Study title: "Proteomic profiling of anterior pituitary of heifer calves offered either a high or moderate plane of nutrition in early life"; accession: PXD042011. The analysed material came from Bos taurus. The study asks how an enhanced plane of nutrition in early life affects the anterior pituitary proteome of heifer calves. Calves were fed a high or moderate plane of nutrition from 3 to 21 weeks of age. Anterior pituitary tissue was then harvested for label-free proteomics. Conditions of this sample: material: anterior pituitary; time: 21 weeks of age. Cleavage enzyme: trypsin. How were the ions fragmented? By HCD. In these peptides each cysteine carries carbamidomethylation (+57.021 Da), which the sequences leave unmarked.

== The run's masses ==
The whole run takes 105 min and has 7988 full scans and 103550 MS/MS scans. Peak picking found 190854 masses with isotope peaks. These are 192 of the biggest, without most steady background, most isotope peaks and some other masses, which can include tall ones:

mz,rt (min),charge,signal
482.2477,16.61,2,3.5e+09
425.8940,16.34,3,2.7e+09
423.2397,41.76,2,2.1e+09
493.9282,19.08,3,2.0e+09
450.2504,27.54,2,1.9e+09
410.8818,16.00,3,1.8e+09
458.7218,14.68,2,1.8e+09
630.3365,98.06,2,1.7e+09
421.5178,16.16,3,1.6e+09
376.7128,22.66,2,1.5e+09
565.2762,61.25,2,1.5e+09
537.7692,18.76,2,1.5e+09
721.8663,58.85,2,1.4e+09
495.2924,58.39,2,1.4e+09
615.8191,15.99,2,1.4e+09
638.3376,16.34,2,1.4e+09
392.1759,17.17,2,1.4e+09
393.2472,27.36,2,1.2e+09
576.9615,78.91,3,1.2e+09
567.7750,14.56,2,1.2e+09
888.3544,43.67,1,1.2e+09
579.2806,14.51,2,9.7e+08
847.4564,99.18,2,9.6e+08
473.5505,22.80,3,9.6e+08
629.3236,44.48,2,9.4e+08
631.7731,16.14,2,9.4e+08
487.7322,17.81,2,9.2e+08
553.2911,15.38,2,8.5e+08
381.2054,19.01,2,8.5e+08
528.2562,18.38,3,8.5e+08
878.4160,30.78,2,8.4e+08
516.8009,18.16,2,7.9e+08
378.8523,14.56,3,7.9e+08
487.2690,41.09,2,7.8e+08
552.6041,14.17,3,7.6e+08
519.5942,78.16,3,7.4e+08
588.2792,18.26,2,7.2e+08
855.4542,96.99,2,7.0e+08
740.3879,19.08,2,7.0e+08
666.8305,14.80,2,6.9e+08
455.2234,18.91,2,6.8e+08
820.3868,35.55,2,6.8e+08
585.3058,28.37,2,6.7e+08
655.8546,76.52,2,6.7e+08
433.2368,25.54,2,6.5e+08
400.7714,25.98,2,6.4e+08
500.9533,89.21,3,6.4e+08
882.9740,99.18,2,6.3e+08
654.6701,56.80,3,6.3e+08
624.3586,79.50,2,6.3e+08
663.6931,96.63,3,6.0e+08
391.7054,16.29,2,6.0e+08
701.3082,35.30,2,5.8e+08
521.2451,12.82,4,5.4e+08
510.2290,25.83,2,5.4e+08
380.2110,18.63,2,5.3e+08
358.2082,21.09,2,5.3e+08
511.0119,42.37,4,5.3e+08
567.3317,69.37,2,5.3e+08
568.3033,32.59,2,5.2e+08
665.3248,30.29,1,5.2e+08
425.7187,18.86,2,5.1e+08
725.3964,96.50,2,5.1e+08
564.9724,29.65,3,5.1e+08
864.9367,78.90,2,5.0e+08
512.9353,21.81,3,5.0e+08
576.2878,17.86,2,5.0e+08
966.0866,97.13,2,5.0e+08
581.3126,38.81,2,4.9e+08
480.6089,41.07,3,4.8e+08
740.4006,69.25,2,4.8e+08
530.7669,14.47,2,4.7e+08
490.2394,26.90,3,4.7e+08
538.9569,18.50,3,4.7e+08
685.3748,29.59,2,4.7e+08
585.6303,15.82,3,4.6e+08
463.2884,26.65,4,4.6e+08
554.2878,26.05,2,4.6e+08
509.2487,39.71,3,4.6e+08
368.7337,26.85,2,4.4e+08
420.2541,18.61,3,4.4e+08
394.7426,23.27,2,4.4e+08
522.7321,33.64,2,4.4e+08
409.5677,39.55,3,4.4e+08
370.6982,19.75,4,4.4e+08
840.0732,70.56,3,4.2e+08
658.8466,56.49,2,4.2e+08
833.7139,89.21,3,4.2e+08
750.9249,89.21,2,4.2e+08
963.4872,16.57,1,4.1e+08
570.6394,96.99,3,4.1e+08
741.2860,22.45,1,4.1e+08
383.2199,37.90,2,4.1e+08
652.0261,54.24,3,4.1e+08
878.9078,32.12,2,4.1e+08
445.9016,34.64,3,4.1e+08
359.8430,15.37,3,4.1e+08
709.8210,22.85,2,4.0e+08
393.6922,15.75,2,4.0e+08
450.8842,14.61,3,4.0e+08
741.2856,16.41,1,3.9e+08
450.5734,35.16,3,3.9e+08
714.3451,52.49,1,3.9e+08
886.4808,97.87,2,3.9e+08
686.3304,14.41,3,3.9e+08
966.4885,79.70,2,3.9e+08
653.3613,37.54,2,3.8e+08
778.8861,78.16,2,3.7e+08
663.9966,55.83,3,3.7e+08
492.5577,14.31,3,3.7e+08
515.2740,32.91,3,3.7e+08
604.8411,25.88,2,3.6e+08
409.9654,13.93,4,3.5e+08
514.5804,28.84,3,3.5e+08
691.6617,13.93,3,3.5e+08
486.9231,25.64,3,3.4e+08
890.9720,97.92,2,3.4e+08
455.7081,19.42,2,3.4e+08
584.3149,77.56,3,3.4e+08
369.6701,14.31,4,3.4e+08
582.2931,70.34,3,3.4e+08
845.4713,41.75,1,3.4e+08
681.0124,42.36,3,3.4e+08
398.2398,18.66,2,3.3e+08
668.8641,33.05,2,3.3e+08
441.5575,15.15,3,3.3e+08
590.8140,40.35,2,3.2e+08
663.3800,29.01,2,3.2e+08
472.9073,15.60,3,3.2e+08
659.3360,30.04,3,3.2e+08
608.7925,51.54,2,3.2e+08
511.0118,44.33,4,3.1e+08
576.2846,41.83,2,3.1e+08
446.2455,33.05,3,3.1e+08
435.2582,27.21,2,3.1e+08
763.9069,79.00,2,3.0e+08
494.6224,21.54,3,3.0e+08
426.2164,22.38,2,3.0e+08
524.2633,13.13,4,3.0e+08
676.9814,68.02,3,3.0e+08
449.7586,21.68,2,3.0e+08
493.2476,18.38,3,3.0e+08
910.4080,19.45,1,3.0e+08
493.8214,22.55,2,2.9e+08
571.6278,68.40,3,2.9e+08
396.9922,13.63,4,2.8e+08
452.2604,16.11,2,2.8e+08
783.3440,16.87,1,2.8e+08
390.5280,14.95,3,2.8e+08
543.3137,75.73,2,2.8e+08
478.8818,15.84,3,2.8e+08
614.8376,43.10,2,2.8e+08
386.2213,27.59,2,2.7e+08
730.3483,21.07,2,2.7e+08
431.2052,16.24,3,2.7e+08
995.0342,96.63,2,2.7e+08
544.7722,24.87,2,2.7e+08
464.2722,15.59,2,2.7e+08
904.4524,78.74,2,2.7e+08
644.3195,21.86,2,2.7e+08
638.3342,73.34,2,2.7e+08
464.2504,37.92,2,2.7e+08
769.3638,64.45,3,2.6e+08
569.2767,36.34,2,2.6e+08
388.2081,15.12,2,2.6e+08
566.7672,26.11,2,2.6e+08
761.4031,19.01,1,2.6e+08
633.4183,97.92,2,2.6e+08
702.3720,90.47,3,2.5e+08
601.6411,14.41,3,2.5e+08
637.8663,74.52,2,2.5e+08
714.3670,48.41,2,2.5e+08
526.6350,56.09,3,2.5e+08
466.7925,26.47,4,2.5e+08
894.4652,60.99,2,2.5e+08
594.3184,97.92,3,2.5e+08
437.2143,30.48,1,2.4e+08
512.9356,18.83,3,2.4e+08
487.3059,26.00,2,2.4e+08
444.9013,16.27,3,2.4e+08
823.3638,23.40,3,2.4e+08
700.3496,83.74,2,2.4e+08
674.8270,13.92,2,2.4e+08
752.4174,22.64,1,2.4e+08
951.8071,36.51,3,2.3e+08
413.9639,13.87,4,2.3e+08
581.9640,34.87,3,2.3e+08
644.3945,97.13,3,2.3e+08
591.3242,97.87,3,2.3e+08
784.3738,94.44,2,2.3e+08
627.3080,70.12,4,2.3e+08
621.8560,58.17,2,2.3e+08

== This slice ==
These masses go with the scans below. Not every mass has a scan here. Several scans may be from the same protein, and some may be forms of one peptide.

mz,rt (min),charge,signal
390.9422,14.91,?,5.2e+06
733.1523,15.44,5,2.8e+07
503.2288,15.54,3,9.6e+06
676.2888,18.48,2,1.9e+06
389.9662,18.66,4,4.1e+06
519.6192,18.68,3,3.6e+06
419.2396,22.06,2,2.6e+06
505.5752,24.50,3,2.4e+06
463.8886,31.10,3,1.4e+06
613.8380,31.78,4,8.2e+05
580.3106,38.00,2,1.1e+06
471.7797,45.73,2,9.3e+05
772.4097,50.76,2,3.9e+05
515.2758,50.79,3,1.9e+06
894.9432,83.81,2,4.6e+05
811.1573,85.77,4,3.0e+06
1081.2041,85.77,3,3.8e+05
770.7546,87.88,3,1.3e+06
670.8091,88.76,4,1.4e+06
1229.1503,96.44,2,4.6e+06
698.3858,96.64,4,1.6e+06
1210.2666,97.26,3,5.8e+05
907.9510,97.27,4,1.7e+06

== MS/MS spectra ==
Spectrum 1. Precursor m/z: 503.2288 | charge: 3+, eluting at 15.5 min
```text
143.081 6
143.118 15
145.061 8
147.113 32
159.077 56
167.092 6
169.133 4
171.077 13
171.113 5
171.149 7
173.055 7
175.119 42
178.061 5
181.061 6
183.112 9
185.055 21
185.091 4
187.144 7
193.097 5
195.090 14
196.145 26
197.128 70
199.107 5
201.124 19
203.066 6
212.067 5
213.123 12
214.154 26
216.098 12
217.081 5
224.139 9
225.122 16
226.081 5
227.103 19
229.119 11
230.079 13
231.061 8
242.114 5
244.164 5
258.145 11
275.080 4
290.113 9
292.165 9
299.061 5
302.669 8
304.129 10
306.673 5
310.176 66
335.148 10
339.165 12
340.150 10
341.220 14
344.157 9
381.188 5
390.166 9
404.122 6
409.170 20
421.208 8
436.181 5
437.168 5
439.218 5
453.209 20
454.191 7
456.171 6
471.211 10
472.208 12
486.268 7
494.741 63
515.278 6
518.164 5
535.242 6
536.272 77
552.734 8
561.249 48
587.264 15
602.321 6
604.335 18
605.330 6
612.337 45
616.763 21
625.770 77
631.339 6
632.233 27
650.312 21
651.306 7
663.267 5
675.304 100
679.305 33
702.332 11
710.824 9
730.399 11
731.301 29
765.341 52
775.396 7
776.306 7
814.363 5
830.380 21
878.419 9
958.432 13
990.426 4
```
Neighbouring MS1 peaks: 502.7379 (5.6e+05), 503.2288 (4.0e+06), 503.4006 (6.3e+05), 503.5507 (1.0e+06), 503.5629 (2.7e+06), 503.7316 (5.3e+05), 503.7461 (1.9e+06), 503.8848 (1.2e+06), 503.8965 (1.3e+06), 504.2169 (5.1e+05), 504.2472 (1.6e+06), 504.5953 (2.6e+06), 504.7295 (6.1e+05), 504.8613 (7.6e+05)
Call: SAVENCQDSWRR (prob. 99%)
Source protein: 6-phosphogluconate dehydrogenase, decarboxylating (PGD, A0A3S5ZPM3)
Matched peaks:
y1 +R: 175.119
y4 +SWR: 604.335
y4++: 302.669
y8++: 561.249
y9++ +E: 625.770
y10++ +V: 675.304
y11++ +A: 710.824
b2 +SA: 159.077
b3 +V: 258.145
y5-NH3: 702.332
y7-NH3: 990.426
y8-NH3++: 552.734
y9-H2O++: 616.763
int(ENC): 404.122
int(NCQD): 518.164
Looks chimeric with: QIDNPEYK, charge 2, m/z 503.75; its peaks: y1 147.113, y2 310.176, y3 439.218, y4 536.272, y5 650.312, y6 765.341, y7 878.419

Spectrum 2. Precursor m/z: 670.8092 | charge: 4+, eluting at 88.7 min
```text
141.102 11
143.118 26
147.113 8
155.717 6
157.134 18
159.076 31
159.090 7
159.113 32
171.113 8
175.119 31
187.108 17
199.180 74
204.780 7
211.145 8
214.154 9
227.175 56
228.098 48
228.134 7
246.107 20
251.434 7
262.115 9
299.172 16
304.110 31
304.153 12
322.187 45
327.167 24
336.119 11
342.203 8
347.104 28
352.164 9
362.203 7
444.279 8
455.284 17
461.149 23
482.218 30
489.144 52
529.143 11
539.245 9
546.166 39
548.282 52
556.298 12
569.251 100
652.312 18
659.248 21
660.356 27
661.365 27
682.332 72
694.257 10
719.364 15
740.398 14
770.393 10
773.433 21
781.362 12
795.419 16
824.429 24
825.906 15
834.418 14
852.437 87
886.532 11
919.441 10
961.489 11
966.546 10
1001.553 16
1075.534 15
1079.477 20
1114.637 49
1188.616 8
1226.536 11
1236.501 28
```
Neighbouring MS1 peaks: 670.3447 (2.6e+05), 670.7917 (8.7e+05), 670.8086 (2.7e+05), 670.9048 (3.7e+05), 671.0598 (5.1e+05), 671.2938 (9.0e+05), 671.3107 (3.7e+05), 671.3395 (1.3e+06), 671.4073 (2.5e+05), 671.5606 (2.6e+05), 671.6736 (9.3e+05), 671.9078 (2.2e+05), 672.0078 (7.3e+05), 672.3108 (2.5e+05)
Call: MVHNGIEYGDMQLICEAYHLMR (prob. 90%)
Source protein: 6-phosphogluconate dehydrogenase, decarboxylating (PGD, A0A3S5ZPM3)
Matched peaks:
y1 +R: 175.119
y4 +HLM: 556.298
y5 +Y: 719.364
y7 +EA: 919.441
y8 +C: 1079.477
b4: 482.218
b5 +G: 539.245
b6 +I: 652.312
b7 +E: 781.362
Looks chimeric with: IILDLISESPIK, charge 2, m/z 670.91; its peaks: y1 147.113, b2 227.175, y4 444.279, b4 455.284, y6 660.356, y7 773.433, y9 1001.553, y10 1114.637

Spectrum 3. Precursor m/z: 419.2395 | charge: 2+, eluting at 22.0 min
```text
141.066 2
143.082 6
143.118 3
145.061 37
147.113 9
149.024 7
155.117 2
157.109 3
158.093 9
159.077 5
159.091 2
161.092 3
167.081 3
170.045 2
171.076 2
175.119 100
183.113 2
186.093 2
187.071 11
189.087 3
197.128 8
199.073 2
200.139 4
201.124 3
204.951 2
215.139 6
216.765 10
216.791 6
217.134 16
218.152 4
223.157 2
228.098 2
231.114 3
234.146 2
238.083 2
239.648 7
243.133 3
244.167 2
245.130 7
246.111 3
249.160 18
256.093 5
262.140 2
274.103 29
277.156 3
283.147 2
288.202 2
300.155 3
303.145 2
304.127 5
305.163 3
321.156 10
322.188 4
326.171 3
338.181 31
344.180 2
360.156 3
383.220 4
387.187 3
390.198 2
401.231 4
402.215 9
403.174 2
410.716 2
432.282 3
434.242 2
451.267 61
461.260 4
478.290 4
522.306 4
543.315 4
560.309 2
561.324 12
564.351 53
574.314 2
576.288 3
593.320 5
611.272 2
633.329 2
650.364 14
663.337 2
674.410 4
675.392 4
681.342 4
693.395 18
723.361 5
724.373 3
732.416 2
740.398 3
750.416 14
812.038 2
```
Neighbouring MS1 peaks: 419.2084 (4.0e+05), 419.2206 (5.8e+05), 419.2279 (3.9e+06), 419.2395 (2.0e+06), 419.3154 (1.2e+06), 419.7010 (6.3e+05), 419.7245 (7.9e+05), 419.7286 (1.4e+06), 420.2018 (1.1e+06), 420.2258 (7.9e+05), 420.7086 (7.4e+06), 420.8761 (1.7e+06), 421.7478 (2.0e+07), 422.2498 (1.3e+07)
Call: YIETLAK (prob. 90%)
Source protein: CLIP-associating protein 1 (CLASP2, A0AAA9SFG5)
Matched peaks:
y1 +K: 147.113
y2 +A: 218.152
y4 +TL: 432.282
y5 +E: 561.324
y6 +I: 674.410
b2 +YI: 277.156
y2-H2O: 200.139
y2-NH3: 201.124
y5-H2O: 543.315
a2: 249.160

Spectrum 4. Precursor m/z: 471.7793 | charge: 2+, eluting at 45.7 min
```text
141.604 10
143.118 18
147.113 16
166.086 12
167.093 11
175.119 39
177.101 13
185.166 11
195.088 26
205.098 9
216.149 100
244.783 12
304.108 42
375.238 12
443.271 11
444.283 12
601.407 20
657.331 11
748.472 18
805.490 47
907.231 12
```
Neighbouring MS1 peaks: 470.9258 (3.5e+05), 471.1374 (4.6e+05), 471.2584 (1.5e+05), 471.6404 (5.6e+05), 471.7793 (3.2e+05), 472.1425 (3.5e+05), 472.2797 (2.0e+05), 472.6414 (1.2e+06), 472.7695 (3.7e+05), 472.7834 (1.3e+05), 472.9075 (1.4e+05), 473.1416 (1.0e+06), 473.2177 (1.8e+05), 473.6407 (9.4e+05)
Call: HGFLILSR (prob. 99%)
Source protein: Cleavage and polyadenylation specificity factor subunit 1 (CPSF1, Q10569)
Matched peaks:
y1 +R: 175.119
y3 +LS: 375.238
y5 +LI: 601.407
y6 +F: 748.472
y7 +G: 805.490
b2 +HG: 195.088
a2: 167.093

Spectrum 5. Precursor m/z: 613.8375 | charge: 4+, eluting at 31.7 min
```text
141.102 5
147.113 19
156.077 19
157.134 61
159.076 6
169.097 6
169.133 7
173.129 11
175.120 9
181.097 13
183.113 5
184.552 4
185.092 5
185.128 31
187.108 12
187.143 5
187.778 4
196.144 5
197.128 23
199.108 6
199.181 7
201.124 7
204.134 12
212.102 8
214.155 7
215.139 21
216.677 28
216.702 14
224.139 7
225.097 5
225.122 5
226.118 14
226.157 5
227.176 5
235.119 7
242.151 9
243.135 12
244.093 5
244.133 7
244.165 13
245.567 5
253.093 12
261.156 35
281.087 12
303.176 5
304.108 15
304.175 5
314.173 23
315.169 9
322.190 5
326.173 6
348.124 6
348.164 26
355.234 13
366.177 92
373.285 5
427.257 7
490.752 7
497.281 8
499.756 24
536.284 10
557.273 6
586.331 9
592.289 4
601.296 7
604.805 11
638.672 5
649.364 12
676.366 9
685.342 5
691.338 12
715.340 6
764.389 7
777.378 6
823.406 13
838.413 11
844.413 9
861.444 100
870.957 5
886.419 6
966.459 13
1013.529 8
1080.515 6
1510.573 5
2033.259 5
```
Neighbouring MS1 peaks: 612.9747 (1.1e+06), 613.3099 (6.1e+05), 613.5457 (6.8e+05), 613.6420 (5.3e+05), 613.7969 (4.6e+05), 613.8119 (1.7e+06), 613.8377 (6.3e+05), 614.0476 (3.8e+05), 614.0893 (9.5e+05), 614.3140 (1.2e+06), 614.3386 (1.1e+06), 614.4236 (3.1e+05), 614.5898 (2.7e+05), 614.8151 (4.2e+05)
Call: AIEILGGELGSKKPVHPNDHVNK (prob. 90%)
Source protein: Fumarate hydratase, mitochondrial (FH, Q148D3)
Matched peaks:
y1 +K: 147.113
y2 +N: 261.156
y4 +HV: 497.281
y7 +PND: 823.406
y19++: 1013.529
b2 +AI: 185.128
b3 +E: 314.173
b4 +I: 427.257
y2-NH3: 244.133
a2: 157.134

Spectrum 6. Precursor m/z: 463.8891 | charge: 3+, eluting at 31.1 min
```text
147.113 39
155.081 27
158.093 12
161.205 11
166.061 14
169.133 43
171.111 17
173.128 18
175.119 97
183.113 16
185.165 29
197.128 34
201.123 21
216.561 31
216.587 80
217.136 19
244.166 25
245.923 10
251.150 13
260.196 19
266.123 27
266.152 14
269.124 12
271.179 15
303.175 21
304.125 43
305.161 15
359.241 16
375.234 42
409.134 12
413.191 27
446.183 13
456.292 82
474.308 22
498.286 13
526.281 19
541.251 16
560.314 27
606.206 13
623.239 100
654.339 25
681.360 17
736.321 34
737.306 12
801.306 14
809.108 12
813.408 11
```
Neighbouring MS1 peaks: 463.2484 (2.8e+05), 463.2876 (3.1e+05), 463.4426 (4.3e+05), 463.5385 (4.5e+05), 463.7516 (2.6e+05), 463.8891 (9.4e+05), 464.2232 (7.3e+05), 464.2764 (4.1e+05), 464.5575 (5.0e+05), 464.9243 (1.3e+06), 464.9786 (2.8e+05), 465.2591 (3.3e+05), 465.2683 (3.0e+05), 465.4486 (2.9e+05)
Call: GAHFIQLCCQR (prob. 99%)
Source protein: Methylcrotonoyl-CoA carboxylase beta chain, mitochondrial (MCCC2, E1BPP6)
Matched peaks:
y1 +R: 175.119
y2 +Q: 303.175
y4 +CC: 623.239
y5 +L: 736.321
b3 +GAH: 266.123
b4 +F: 413.191
b5 +I: 526.281
b6 +Q: 654.339
y1-NH3: 158.093
y3-NH3: 446.183
y4-NH3: 606.206
a5: 498.286

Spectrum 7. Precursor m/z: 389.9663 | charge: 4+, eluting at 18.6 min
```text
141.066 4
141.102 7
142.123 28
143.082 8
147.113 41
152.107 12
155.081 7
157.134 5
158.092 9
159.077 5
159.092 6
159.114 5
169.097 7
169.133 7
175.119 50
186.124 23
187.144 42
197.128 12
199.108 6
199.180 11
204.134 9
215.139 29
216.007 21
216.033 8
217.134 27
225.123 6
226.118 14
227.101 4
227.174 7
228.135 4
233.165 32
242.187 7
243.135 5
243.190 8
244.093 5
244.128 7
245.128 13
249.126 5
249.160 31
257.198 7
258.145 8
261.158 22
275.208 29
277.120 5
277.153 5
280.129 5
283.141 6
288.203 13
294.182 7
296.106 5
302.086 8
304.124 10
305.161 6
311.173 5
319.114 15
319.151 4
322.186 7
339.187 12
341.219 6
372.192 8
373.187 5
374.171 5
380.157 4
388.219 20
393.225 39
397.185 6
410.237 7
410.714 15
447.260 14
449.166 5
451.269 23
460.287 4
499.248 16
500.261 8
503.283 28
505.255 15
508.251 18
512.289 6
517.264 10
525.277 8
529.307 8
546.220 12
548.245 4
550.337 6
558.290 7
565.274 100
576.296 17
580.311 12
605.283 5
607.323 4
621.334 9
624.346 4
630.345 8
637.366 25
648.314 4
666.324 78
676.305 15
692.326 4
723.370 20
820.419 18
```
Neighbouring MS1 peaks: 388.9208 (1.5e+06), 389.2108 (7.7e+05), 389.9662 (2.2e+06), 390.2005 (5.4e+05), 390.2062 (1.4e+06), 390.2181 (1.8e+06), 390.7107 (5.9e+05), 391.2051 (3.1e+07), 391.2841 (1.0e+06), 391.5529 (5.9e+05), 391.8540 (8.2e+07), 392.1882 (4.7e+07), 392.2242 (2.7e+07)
Call: LKGPQNVPFEGDKK (prob. 90%)
Source protein: 6-phosphogluconate dehydrogenase, decarboxylating (PGD, A0A3S5ZPM3)
Matched peaks:
y1 +K: 147.113
y2 +K: 275.208
y4 +GD: 447.260
y5 +E: 576.296
y6 +F: 723.370
y7 +P: 820.419
y7++: 410.714
y9++ +NV: 517.264
b2 +LK: 242.187
y2-H2O: 257.198
y5-H2O: 558.290
b3-H2O++: 141.102
b6-NH3: 621.334
b6-NH3++: 311.173
Looks chimeric with: LTGDAFR, charge 2, m/z 390.21; its peaks: y1 175.119, b2 215.139, y2 322.186, y3 393.225, y4 508.251, y5 565.274, y6 666.324

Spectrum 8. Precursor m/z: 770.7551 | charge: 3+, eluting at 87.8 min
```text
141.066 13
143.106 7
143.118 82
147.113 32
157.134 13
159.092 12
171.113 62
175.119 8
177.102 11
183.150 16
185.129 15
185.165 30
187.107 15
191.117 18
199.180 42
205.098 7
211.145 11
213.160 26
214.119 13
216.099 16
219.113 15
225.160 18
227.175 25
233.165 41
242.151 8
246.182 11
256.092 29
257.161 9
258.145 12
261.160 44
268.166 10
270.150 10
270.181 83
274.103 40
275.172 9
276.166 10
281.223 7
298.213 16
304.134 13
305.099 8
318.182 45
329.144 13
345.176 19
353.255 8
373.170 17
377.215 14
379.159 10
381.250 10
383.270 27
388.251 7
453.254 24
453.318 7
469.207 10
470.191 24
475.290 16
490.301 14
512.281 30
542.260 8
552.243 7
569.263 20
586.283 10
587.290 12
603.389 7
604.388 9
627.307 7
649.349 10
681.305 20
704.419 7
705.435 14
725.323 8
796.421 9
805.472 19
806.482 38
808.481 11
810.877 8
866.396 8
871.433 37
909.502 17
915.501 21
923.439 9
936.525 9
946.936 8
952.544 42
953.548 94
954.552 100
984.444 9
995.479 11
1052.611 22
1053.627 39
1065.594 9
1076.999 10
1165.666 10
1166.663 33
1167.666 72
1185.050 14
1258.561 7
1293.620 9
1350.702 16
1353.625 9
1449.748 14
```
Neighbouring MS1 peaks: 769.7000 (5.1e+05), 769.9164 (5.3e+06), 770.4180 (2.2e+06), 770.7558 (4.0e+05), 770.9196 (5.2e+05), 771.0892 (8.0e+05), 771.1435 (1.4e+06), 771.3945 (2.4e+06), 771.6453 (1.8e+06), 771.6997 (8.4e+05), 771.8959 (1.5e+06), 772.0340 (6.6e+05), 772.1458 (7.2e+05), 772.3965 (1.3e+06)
Call: IFGYPIGIVGNNGVLFSESAKK (prob. 90%)
Source protein: Methylcrotonoyl-CoA carboxylase beta chain, mitochondrial (MCCC2, E1BPP6)
Matched peaks:
y1 +K: 147.113
y6: 649.349
y7 +F: 796.421
y8 +L: 909.502
y10 +GV: 1065.594
y13 +GNN: 1350.702
y18++: 915.501
b2 +IF: 261.160
b3 +G: 318.182
a2: 233.165

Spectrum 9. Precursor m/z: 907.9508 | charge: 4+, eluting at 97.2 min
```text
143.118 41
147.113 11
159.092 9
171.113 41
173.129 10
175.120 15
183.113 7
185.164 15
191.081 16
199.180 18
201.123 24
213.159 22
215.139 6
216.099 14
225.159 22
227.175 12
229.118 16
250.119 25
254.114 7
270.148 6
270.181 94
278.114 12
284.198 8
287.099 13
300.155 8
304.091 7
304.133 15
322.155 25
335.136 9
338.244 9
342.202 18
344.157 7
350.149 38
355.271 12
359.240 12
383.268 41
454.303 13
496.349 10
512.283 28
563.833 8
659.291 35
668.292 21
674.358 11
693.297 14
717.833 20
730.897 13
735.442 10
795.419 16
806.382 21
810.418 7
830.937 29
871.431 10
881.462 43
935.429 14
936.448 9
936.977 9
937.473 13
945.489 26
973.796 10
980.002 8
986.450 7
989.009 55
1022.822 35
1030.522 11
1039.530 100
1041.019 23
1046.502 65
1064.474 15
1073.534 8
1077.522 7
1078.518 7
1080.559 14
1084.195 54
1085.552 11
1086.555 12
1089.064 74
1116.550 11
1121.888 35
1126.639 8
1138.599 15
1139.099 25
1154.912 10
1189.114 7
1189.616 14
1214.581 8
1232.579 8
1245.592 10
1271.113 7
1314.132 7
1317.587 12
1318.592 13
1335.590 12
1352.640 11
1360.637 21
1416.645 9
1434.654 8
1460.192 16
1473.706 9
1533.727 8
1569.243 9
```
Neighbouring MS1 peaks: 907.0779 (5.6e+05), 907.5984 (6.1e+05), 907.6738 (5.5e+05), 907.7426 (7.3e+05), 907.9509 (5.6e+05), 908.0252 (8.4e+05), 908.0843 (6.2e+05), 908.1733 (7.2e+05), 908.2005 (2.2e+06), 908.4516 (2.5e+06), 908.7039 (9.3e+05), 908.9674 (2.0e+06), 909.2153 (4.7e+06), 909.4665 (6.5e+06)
Call: YWSQQIEESTTVVTSQTAEIGAAEMTLTELRR (prob. 99%)
Source protein: KRT18 protein (KRT18, A6H7D3)
Matched peaks:
y1 +R: 175.120
y12++: 674.358
y13++ +I: 730.897
y14++ +E: 795.419
y15++ +A: 830.937
y16++ +T: 881.462
y17++ +Q: 945.489
y18++ +S: 989.009
y19++ +T: 1039.530
y20++ +V: 1089.064
y21++ +V: 1138.599
y22++ +T: 1189.114
b2 +YW: 350.149
b5 +SQQ: 693.297
b6 +I: 806.382
b7 +E: 935.429
b8 +E: 1064.474
y17-NH3++: 936.977
y18-H2O++: 980.002
y19-H2O++: 1030.522
y20-NH3++: 1080.559
b11-H2O: 1335.590
b12-H2O: 1434.654
b13-H2O: 1533.727
a2: 322.155
int(EIG): 300.155
int(SQQ): 344.157
immonium W: 159.092
y17-NH3++ isotope: 937.473
y21++ isotope: 1139.099
y22++ isotope: 1189.616

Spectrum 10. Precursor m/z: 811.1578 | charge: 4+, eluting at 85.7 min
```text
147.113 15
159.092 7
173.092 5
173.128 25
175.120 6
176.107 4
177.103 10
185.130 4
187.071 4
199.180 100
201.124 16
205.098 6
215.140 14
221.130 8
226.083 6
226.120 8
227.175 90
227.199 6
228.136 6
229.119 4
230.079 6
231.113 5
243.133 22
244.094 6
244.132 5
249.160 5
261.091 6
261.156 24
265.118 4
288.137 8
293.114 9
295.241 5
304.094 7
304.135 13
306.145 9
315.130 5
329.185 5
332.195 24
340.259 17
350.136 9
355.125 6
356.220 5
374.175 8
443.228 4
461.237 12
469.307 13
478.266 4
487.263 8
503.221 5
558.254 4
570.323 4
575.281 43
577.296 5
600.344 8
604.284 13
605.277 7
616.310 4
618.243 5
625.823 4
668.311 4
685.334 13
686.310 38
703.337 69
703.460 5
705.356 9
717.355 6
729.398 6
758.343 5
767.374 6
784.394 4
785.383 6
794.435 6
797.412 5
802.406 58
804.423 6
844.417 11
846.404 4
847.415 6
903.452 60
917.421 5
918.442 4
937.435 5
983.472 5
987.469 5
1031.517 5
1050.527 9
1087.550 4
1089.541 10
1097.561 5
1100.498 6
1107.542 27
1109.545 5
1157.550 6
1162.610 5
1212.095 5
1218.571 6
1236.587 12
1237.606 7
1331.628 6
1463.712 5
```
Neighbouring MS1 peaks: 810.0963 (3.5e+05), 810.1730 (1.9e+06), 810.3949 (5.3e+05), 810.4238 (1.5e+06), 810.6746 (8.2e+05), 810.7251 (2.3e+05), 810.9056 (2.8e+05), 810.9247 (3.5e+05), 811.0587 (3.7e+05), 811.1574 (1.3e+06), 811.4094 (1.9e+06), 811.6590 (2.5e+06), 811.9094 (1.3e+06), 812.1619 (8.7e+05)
Call: LLIEMEDWKGDKVTALYEGFTVQNEANK (prob. 99%)
Source protein: Fibrinogen beta chain (FGB, P02676)
Matched peaks:
y1 +K: 147.113
y2 +N: 261.156
y3 +A: 332.195
y4 +E: 461.237
y5 +N: 575.281
y6 +Q: 703.337
y7 +V: 802.406
y8 +T: 903.452
y9 +F: 1050.527
y10 +G: 1107.542
y11 +E: 1236.587
b2 +LL: 227.175
b3 +I: 340.259
b4 +E: 469.307
b5 +M: 600.344
b6 +E: 729.398
b7 +D: 844.417
b15+++: 577.296
y2-NH3: 244.132
y4-H2O: 443.228
y5-NH3: 558.254
y6-H2O: 685.334
y6-NH3: 686.310
y7-H2O: 784.394
y7-NH3: 785.383
y10-H2O: 1089.541
y11-H2O: 1218.571
y20-H2O++: 1097.561
b19-H2O++: 1087.550
b21-NH3++: 1212.095
a2: 199.180
int(TA): 173.092
int(VT-CO): 173.128
int(GF-CO): 177.103
int(AL): 185.130
int(EG): 187.071
int(VT): 201.124
int(GF): 205.098
int(IE-CO): 215.140
int(NE-H2O): 226.083
int(VQ): 228.136
int(IE): 243.133
int(NE): 244.094
int(EM): 261.091
int(YE-CO): 265.118
int(GFT-H2O): 288.137
int(YE): 293.114
int(GFT): 306.145
int(NEA): 315.130
int(TVQ): 329.185
int(YEG): 350.136
int(LIE): 356.220
int(IEM): 374.175
int(LIEM): 487.263
int(IEME): 503.221
immonium W: 159.092

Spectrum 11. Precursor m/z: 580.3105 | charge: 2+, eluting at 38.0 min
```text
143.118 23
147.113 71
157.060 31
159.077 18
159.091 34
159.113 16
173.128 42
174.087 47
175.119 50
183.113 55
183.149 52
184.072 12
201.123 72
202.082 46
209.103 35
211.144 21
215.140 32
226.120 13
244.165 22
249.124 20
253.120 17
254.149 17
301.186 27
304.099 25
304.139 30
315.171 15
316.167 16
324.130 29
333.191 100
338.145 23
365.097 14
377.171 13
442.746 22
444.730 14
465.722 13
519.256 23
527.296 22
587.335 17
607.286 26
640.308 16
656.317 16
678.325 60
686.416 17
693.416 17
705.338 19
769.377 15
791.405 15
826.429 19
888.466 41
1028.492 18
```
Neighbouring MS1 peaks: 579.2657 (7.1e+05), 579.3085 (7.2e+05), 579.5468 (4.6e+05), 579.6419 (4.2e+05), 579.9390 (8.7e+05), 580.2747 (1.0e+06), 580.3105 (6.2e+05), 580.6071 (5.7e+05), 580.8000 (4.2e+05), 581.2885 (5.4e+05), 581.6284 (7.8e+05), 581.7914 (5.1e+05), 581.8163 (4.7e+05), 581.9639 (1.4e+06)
Call: LSAPLASMGNAK (prob. 99%)
Source protein: CLIP-associating protein 1 (CLASP2, A0AAA9SFG5)
Matched peaks:
y1 +K: 147.113
y6: 607.286
y7 +A: 678.325
y8 +L: 791.405
y9 +P: 888.466
y9++: 444.730
b2 +LS: 201.123
b2-H2O: 183.113
b3-H2O: 254.149
a2: 173.128
a3: 244.165

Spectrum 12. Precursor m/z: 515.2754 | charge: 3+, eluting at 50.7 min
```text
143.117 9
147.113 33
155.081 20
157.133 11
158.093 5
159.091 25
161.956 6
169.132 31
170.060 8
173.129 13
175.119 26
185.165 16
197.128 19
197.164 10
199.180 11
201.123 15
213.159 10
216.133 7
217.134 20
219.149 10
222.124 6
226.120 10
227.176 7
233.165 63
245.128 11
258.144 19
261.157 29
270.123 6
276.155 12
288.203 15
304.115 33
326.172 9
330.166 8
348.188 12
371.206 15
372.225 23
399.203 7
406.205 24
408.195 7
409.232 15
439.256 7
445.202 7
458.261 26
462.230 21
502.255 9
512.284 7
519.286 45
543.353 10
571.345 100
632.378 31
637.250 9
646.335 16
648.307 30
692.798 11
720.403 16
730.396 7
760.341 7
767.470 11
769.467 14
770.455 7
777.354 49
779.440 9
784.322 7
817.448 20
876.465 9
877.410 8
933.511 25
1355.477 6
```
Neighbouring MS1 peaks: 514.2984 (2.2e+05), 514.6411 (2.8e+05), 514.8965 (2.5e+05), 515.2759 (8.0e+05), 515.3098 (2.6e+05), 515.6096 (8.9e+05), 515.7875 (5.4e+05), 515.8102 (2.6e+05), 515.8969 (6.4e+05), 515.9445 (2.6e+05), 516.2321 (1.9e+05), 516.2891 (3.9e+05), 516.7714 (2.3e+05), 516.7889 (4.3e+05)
Call: KSELLPVEWNSNK (prob. 99%)
Source protein: Proteasome inhibitor PI31 subunit (PSMF1, Q3SX30)
Matched peaks:
y1 +K: 147.113
y2 +N: 261.157
y3 +S: 348.188
y4 +N: 462.230
y5 +W: 648.307
y6 +E: 777.354
b2 +KS: 216.133
b4 +EL: 458.261
b5 +L: 571.345
b7 +PV: 767.470
y4-NH3: 445.202
a5: 543.353
int(PVE): 326.172
int(SEL): 330.166
int(LPVE): 439.256
immonium W: 159.091

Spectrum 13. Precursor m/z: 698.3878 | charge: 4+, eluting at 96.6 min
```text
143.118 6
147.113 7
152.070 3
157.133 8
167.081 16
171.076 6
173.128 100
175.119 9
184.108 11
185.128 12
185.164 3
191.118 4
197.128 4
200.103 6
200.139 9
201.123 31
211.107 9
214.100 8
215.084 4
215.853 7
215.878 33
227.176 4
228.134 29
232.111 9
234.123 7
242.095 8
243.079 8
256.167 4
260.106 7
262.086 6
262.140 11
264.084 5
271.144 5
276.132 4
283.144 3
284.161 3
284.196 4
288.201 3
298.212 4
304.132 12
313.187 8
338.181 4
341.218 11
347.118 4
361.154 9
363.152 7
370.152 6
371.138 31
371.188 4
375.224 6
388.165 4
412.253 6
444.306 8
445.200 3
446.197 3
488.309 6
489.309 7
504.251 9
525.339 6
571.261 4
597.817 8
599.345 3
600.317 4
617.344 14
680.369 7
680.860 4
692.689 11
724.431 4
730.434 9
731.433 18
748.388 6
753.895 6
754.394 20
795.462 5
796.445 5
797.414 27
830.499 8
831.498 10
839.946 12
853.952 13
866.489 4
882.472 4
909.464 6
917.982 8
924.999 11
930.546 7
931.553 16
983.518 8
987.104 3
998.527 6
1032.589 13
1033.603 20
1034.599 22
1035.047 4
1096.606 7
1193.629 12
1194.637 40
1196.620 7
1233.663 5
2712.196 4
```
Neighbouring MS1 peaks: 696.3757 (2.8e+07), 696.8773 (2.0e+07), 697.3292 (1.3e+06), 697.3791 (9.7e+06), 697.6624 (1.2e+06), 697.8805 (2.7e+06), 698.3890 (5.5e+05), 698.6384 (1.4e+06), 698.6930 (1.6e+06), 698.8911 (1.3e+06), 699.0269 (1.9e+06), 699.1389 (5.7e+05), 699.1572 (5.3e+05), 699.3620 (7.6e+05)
Call: VQLAIAQAFGISASSLHLTKPTFFSR (prob. 99%)
Source protein: 2-oxoglutarate and iron-dependent oxygenase domain-containing protein 3 (OGFOD3, A0A3Q1MLK8)
Matched peaks:
y1 +R: 175.119
y6: 754.394
y7 +K: 882.472
y8 +T: 983.518
y9 +L: 1096.606
y10 +H: 1233.663
y10++: 617.344
y14++: 796.445
y15++ +S: 839.946
y17++ +GI: 924.999
y18++ +F: 998.527
b2 +VQ: 228.134
b3 +L: 341.218
b4 +A: 412.253
b5 +I: 525.339
b7 +AQ: 724.431
b8 +A: 795.462
b2-NH3: 211.107
a2: 200.139

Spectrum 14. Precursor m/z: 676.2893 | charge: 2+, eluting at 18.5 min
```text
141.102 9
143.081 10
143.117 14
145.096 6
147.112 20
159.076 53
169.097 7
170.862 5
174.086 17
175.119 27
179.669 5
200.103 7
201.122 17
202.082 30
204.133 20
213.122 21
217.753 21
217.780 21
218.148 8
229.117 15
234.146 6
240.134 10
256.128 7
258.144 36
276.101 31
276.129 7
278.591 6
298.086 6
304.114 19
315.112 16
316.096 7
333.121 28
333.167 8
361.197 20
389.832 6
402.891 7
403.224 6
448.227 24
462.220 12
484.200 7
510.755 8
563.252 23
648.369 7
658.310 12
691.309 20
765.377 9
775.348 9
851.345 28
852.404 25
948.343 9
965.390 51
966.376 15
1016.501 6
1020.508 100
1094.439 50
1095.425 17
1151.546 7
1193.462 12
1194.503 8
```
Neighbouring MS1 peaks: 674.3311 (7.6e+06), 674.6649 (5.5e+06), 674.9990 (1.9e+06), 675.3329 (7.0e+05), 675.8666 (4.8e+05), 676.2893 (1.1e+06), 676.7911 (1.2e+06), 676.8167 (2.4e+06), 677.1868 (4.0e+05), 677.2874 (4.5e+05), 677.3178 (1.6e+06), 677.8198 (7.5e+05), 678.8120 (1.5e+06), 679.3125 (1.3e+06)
Relative to scan 1, the neutral mass is about 156.10 Da lighter. The peaks in common include that scan's b2, b3 and y1. Shifted by that mass: that scan's y4 to 448.227 (y3 here).
Call: SAVENCQDSWR (prob. 99%)
Source protein: 6-phosphogluconate dehydrogenase, decarboxylating (PGD, A0A3S5ZPM3)
Matched peaks:
y1 +R: 175.119
y2 +W: 361.197
y3 +S: 448.227
y4 +D: 563.252
y5 +Q: 691.309
y6 +C: 851.345
y7 +N: 965.390
y8 +E: 1094.439
b2 +SA: 159.076
b3 +V: 258.144
b3-H2O: 240.134
b5-NH3: 484.200

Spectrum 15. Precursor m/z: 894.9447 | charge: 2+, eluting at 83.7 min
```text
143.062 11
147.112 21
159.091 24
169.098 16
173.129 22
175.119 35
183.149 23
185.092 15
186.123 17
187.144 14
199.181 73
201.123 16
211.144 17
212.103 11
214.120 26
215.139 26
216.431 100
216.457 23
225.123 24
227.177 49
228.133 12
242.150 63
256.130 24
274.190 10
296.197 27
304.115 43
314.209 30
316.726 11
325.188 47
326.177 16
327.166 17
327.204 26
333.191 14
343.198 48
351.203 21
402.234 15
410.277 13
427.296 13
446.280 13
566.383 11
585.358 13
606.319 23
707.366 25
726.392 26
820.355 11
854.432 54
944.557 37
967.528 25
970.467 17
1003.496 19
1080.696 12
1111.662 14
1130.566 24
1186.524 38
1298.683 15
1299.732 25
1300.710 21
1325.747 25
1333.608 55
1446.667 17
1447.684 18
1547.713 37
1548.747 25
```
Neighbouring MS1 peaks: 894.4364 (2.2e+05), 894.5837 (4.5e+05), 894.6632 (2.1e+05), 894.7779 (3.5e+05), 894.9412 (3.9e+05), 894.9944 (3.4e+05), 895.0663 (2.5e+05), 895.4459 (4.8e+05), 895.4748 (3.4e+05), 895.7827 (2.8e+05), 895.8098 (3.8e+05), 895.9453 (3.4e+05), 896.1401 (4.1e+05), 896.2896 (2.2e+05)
Call: IQTIFSEEDFQLYR (prob. 99%)
Source protein: 2-oxoglutarate and iron-dependent oxygenase domain-containing protein 3 (OGFOD3, A0A3Q1MLK8)
Matched peaks:
y1 +R: 175.119
y5: 726.392
y7 +ED: 970.467
y9 +SE: 1186.524
y10 +F: 1333.608
b2 +IQ: 242.150
b3 +T: 343.198
b2-NH3: 225.123
b3-H2O: 325.188

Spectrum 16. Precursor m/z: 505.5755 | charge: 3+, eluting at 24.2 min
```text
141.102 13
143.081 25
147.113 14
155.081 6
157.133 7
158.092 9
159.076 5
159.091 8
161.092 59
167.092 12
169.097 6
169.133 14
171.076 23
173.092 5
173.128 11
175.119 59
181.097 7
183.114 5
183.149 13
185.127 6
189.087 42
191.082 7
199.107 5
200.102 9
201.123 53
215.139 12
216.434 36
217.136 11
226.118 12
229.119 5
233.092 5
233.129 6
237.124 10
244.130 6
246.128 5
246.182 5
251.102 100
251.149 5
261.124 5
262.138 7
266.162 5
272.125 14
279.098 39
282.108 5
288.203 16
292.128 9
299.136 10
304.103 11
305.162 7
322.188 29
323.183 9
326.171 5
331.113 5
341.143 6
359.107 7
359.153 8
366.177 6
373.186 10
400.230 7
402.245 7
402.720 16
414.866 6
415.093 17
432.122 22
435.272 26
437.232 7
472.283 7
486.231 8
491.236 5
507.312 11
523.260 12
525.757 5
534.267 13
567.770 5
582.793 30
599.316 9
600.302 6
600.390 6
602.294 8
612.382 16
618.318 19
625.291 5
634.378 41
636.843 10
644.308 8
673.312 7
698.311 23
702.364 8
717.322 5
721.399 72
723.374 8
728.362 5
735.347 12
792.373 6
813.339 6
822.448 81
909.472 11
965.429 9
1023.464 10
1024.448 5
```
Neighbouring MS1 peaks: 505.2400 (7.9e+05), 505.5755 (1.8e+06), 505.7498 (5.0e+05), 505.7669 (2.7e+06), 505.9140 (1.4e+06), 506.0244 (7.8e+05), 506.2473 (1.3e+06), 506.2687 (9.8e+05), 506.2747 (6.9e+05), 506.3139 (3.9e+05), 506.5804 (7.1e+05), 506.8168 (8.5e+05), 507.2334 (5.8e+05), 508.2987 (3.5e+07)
Call: VTYQPLDPDSHDK (prob. 90%); DYAPPPRDYTYR via the M+1 peak (prob. 5%)
Source protein: 6-phosphofructo-2-kinase/fructose-2,6-bisphosphatase 2 (PFKFB2, P26285)
Matched peaks (first sequence):
y1 +K: 147.113
y2 +D: 262.138
y3++ +H: 200.102
y4 +S: 486.231
y6 +PD: 698.311
y7 +D: 813.339
y9 +PL: 1023.464
b2 +VT: 201.123
y2-H2O: 244.130
y5-H2O++: 292.128
y6-NH3++: 341.143
b2-H2O: 183.114
a2: 173.128

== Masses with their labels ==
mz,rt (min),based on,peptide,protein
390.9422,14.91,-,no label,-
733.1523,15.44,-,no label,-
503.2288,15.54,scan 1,SAVENCQDSWRR,PGD
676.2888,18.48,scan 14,SAVENCQDSWR,PGD
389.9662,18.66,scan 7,LKGPQNVPFEGDKK,PGD
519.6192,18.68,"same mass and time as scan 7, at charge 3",LKGPQNVPFEGDKK,PGD
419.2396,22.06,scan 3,YIETLAK,CLASP2
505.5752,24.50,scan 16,VTYQPLDPDSHDK,PFKFB2
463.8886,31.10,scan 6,GAHFIQLCCQR,MCCC2
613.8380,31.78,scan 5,AIEILGGELGSKKPVHPNDHVNK,"Fumarate hydratase, mitochondrial (Q148D3)"
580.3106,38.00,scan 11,LSAPLASMGNAK,CLASP2
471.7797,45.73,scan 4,HGFLILSR,CPSF1
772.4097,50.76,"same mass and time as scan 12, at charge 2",KSELLPVEWNSNK,PSMF1
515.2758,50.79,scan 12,KSELLPVEWNSNK,PSMF1
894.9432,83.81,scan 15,IQTIFSEEDFQLYR,OGFOD3
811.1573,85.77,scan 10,LLIEMEDWKGDKVTALYEGFTVQNEANK,FGB
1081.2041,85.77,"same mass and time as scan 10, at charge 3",LLIEMEDWKGDKVTALYEGFTVQNEANK,FGB
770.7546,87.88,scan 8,IFGYPIGIVGNNGVLFSESAKK,MCCC2
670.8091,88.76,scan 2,MVHNGIEYGDMQLICEAYHLMR,PGD
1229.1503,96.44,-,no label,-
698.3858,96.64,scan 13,VQLAIAQAFGISASSLHLTKPTFFSR,OGFOD3
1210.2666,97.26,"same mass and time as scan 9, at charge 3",YWSQQIEESTTVVTSQTAEIGAAEMTLTELRR,KRT18
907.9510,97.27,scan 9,YWSQQIEESTTVVTSQTAEIGAAEMTLTELRR,KRT18

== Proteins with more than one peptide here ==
- Scans 1, 2, 7 and 14: 4 peptides of 6-phosphogluconate dehydrogenase, decarboxylating (PGD, A0A3S5ZPM3). These scans cover residues 261-282, 380-393 and 473-484 of its 559 residues.
- Scans 3 and 11: 2 peptides of CLIP-associating protein 1 (CLASP2, A0AAA9SFG5). These scans cover residues 648-659 and 1014-1020 of its 1509 residues.
- Scans 6 and 8: 2 peptides of Methylcrotonoyl-CoA carboxylase beta chain, mitochondrial (MCCC2, E1BPP6). These scans cover residues 372-404 of its 573 residues.
- Scans 13 and 15: 2 peptides of 2-oxoglutarate and iron-dependent oxygenase domain-containing protein 3 (OGFOD3, A0A3Q1MLK8). These scans cover residues 165-178 and 184-209 of its 315 residues.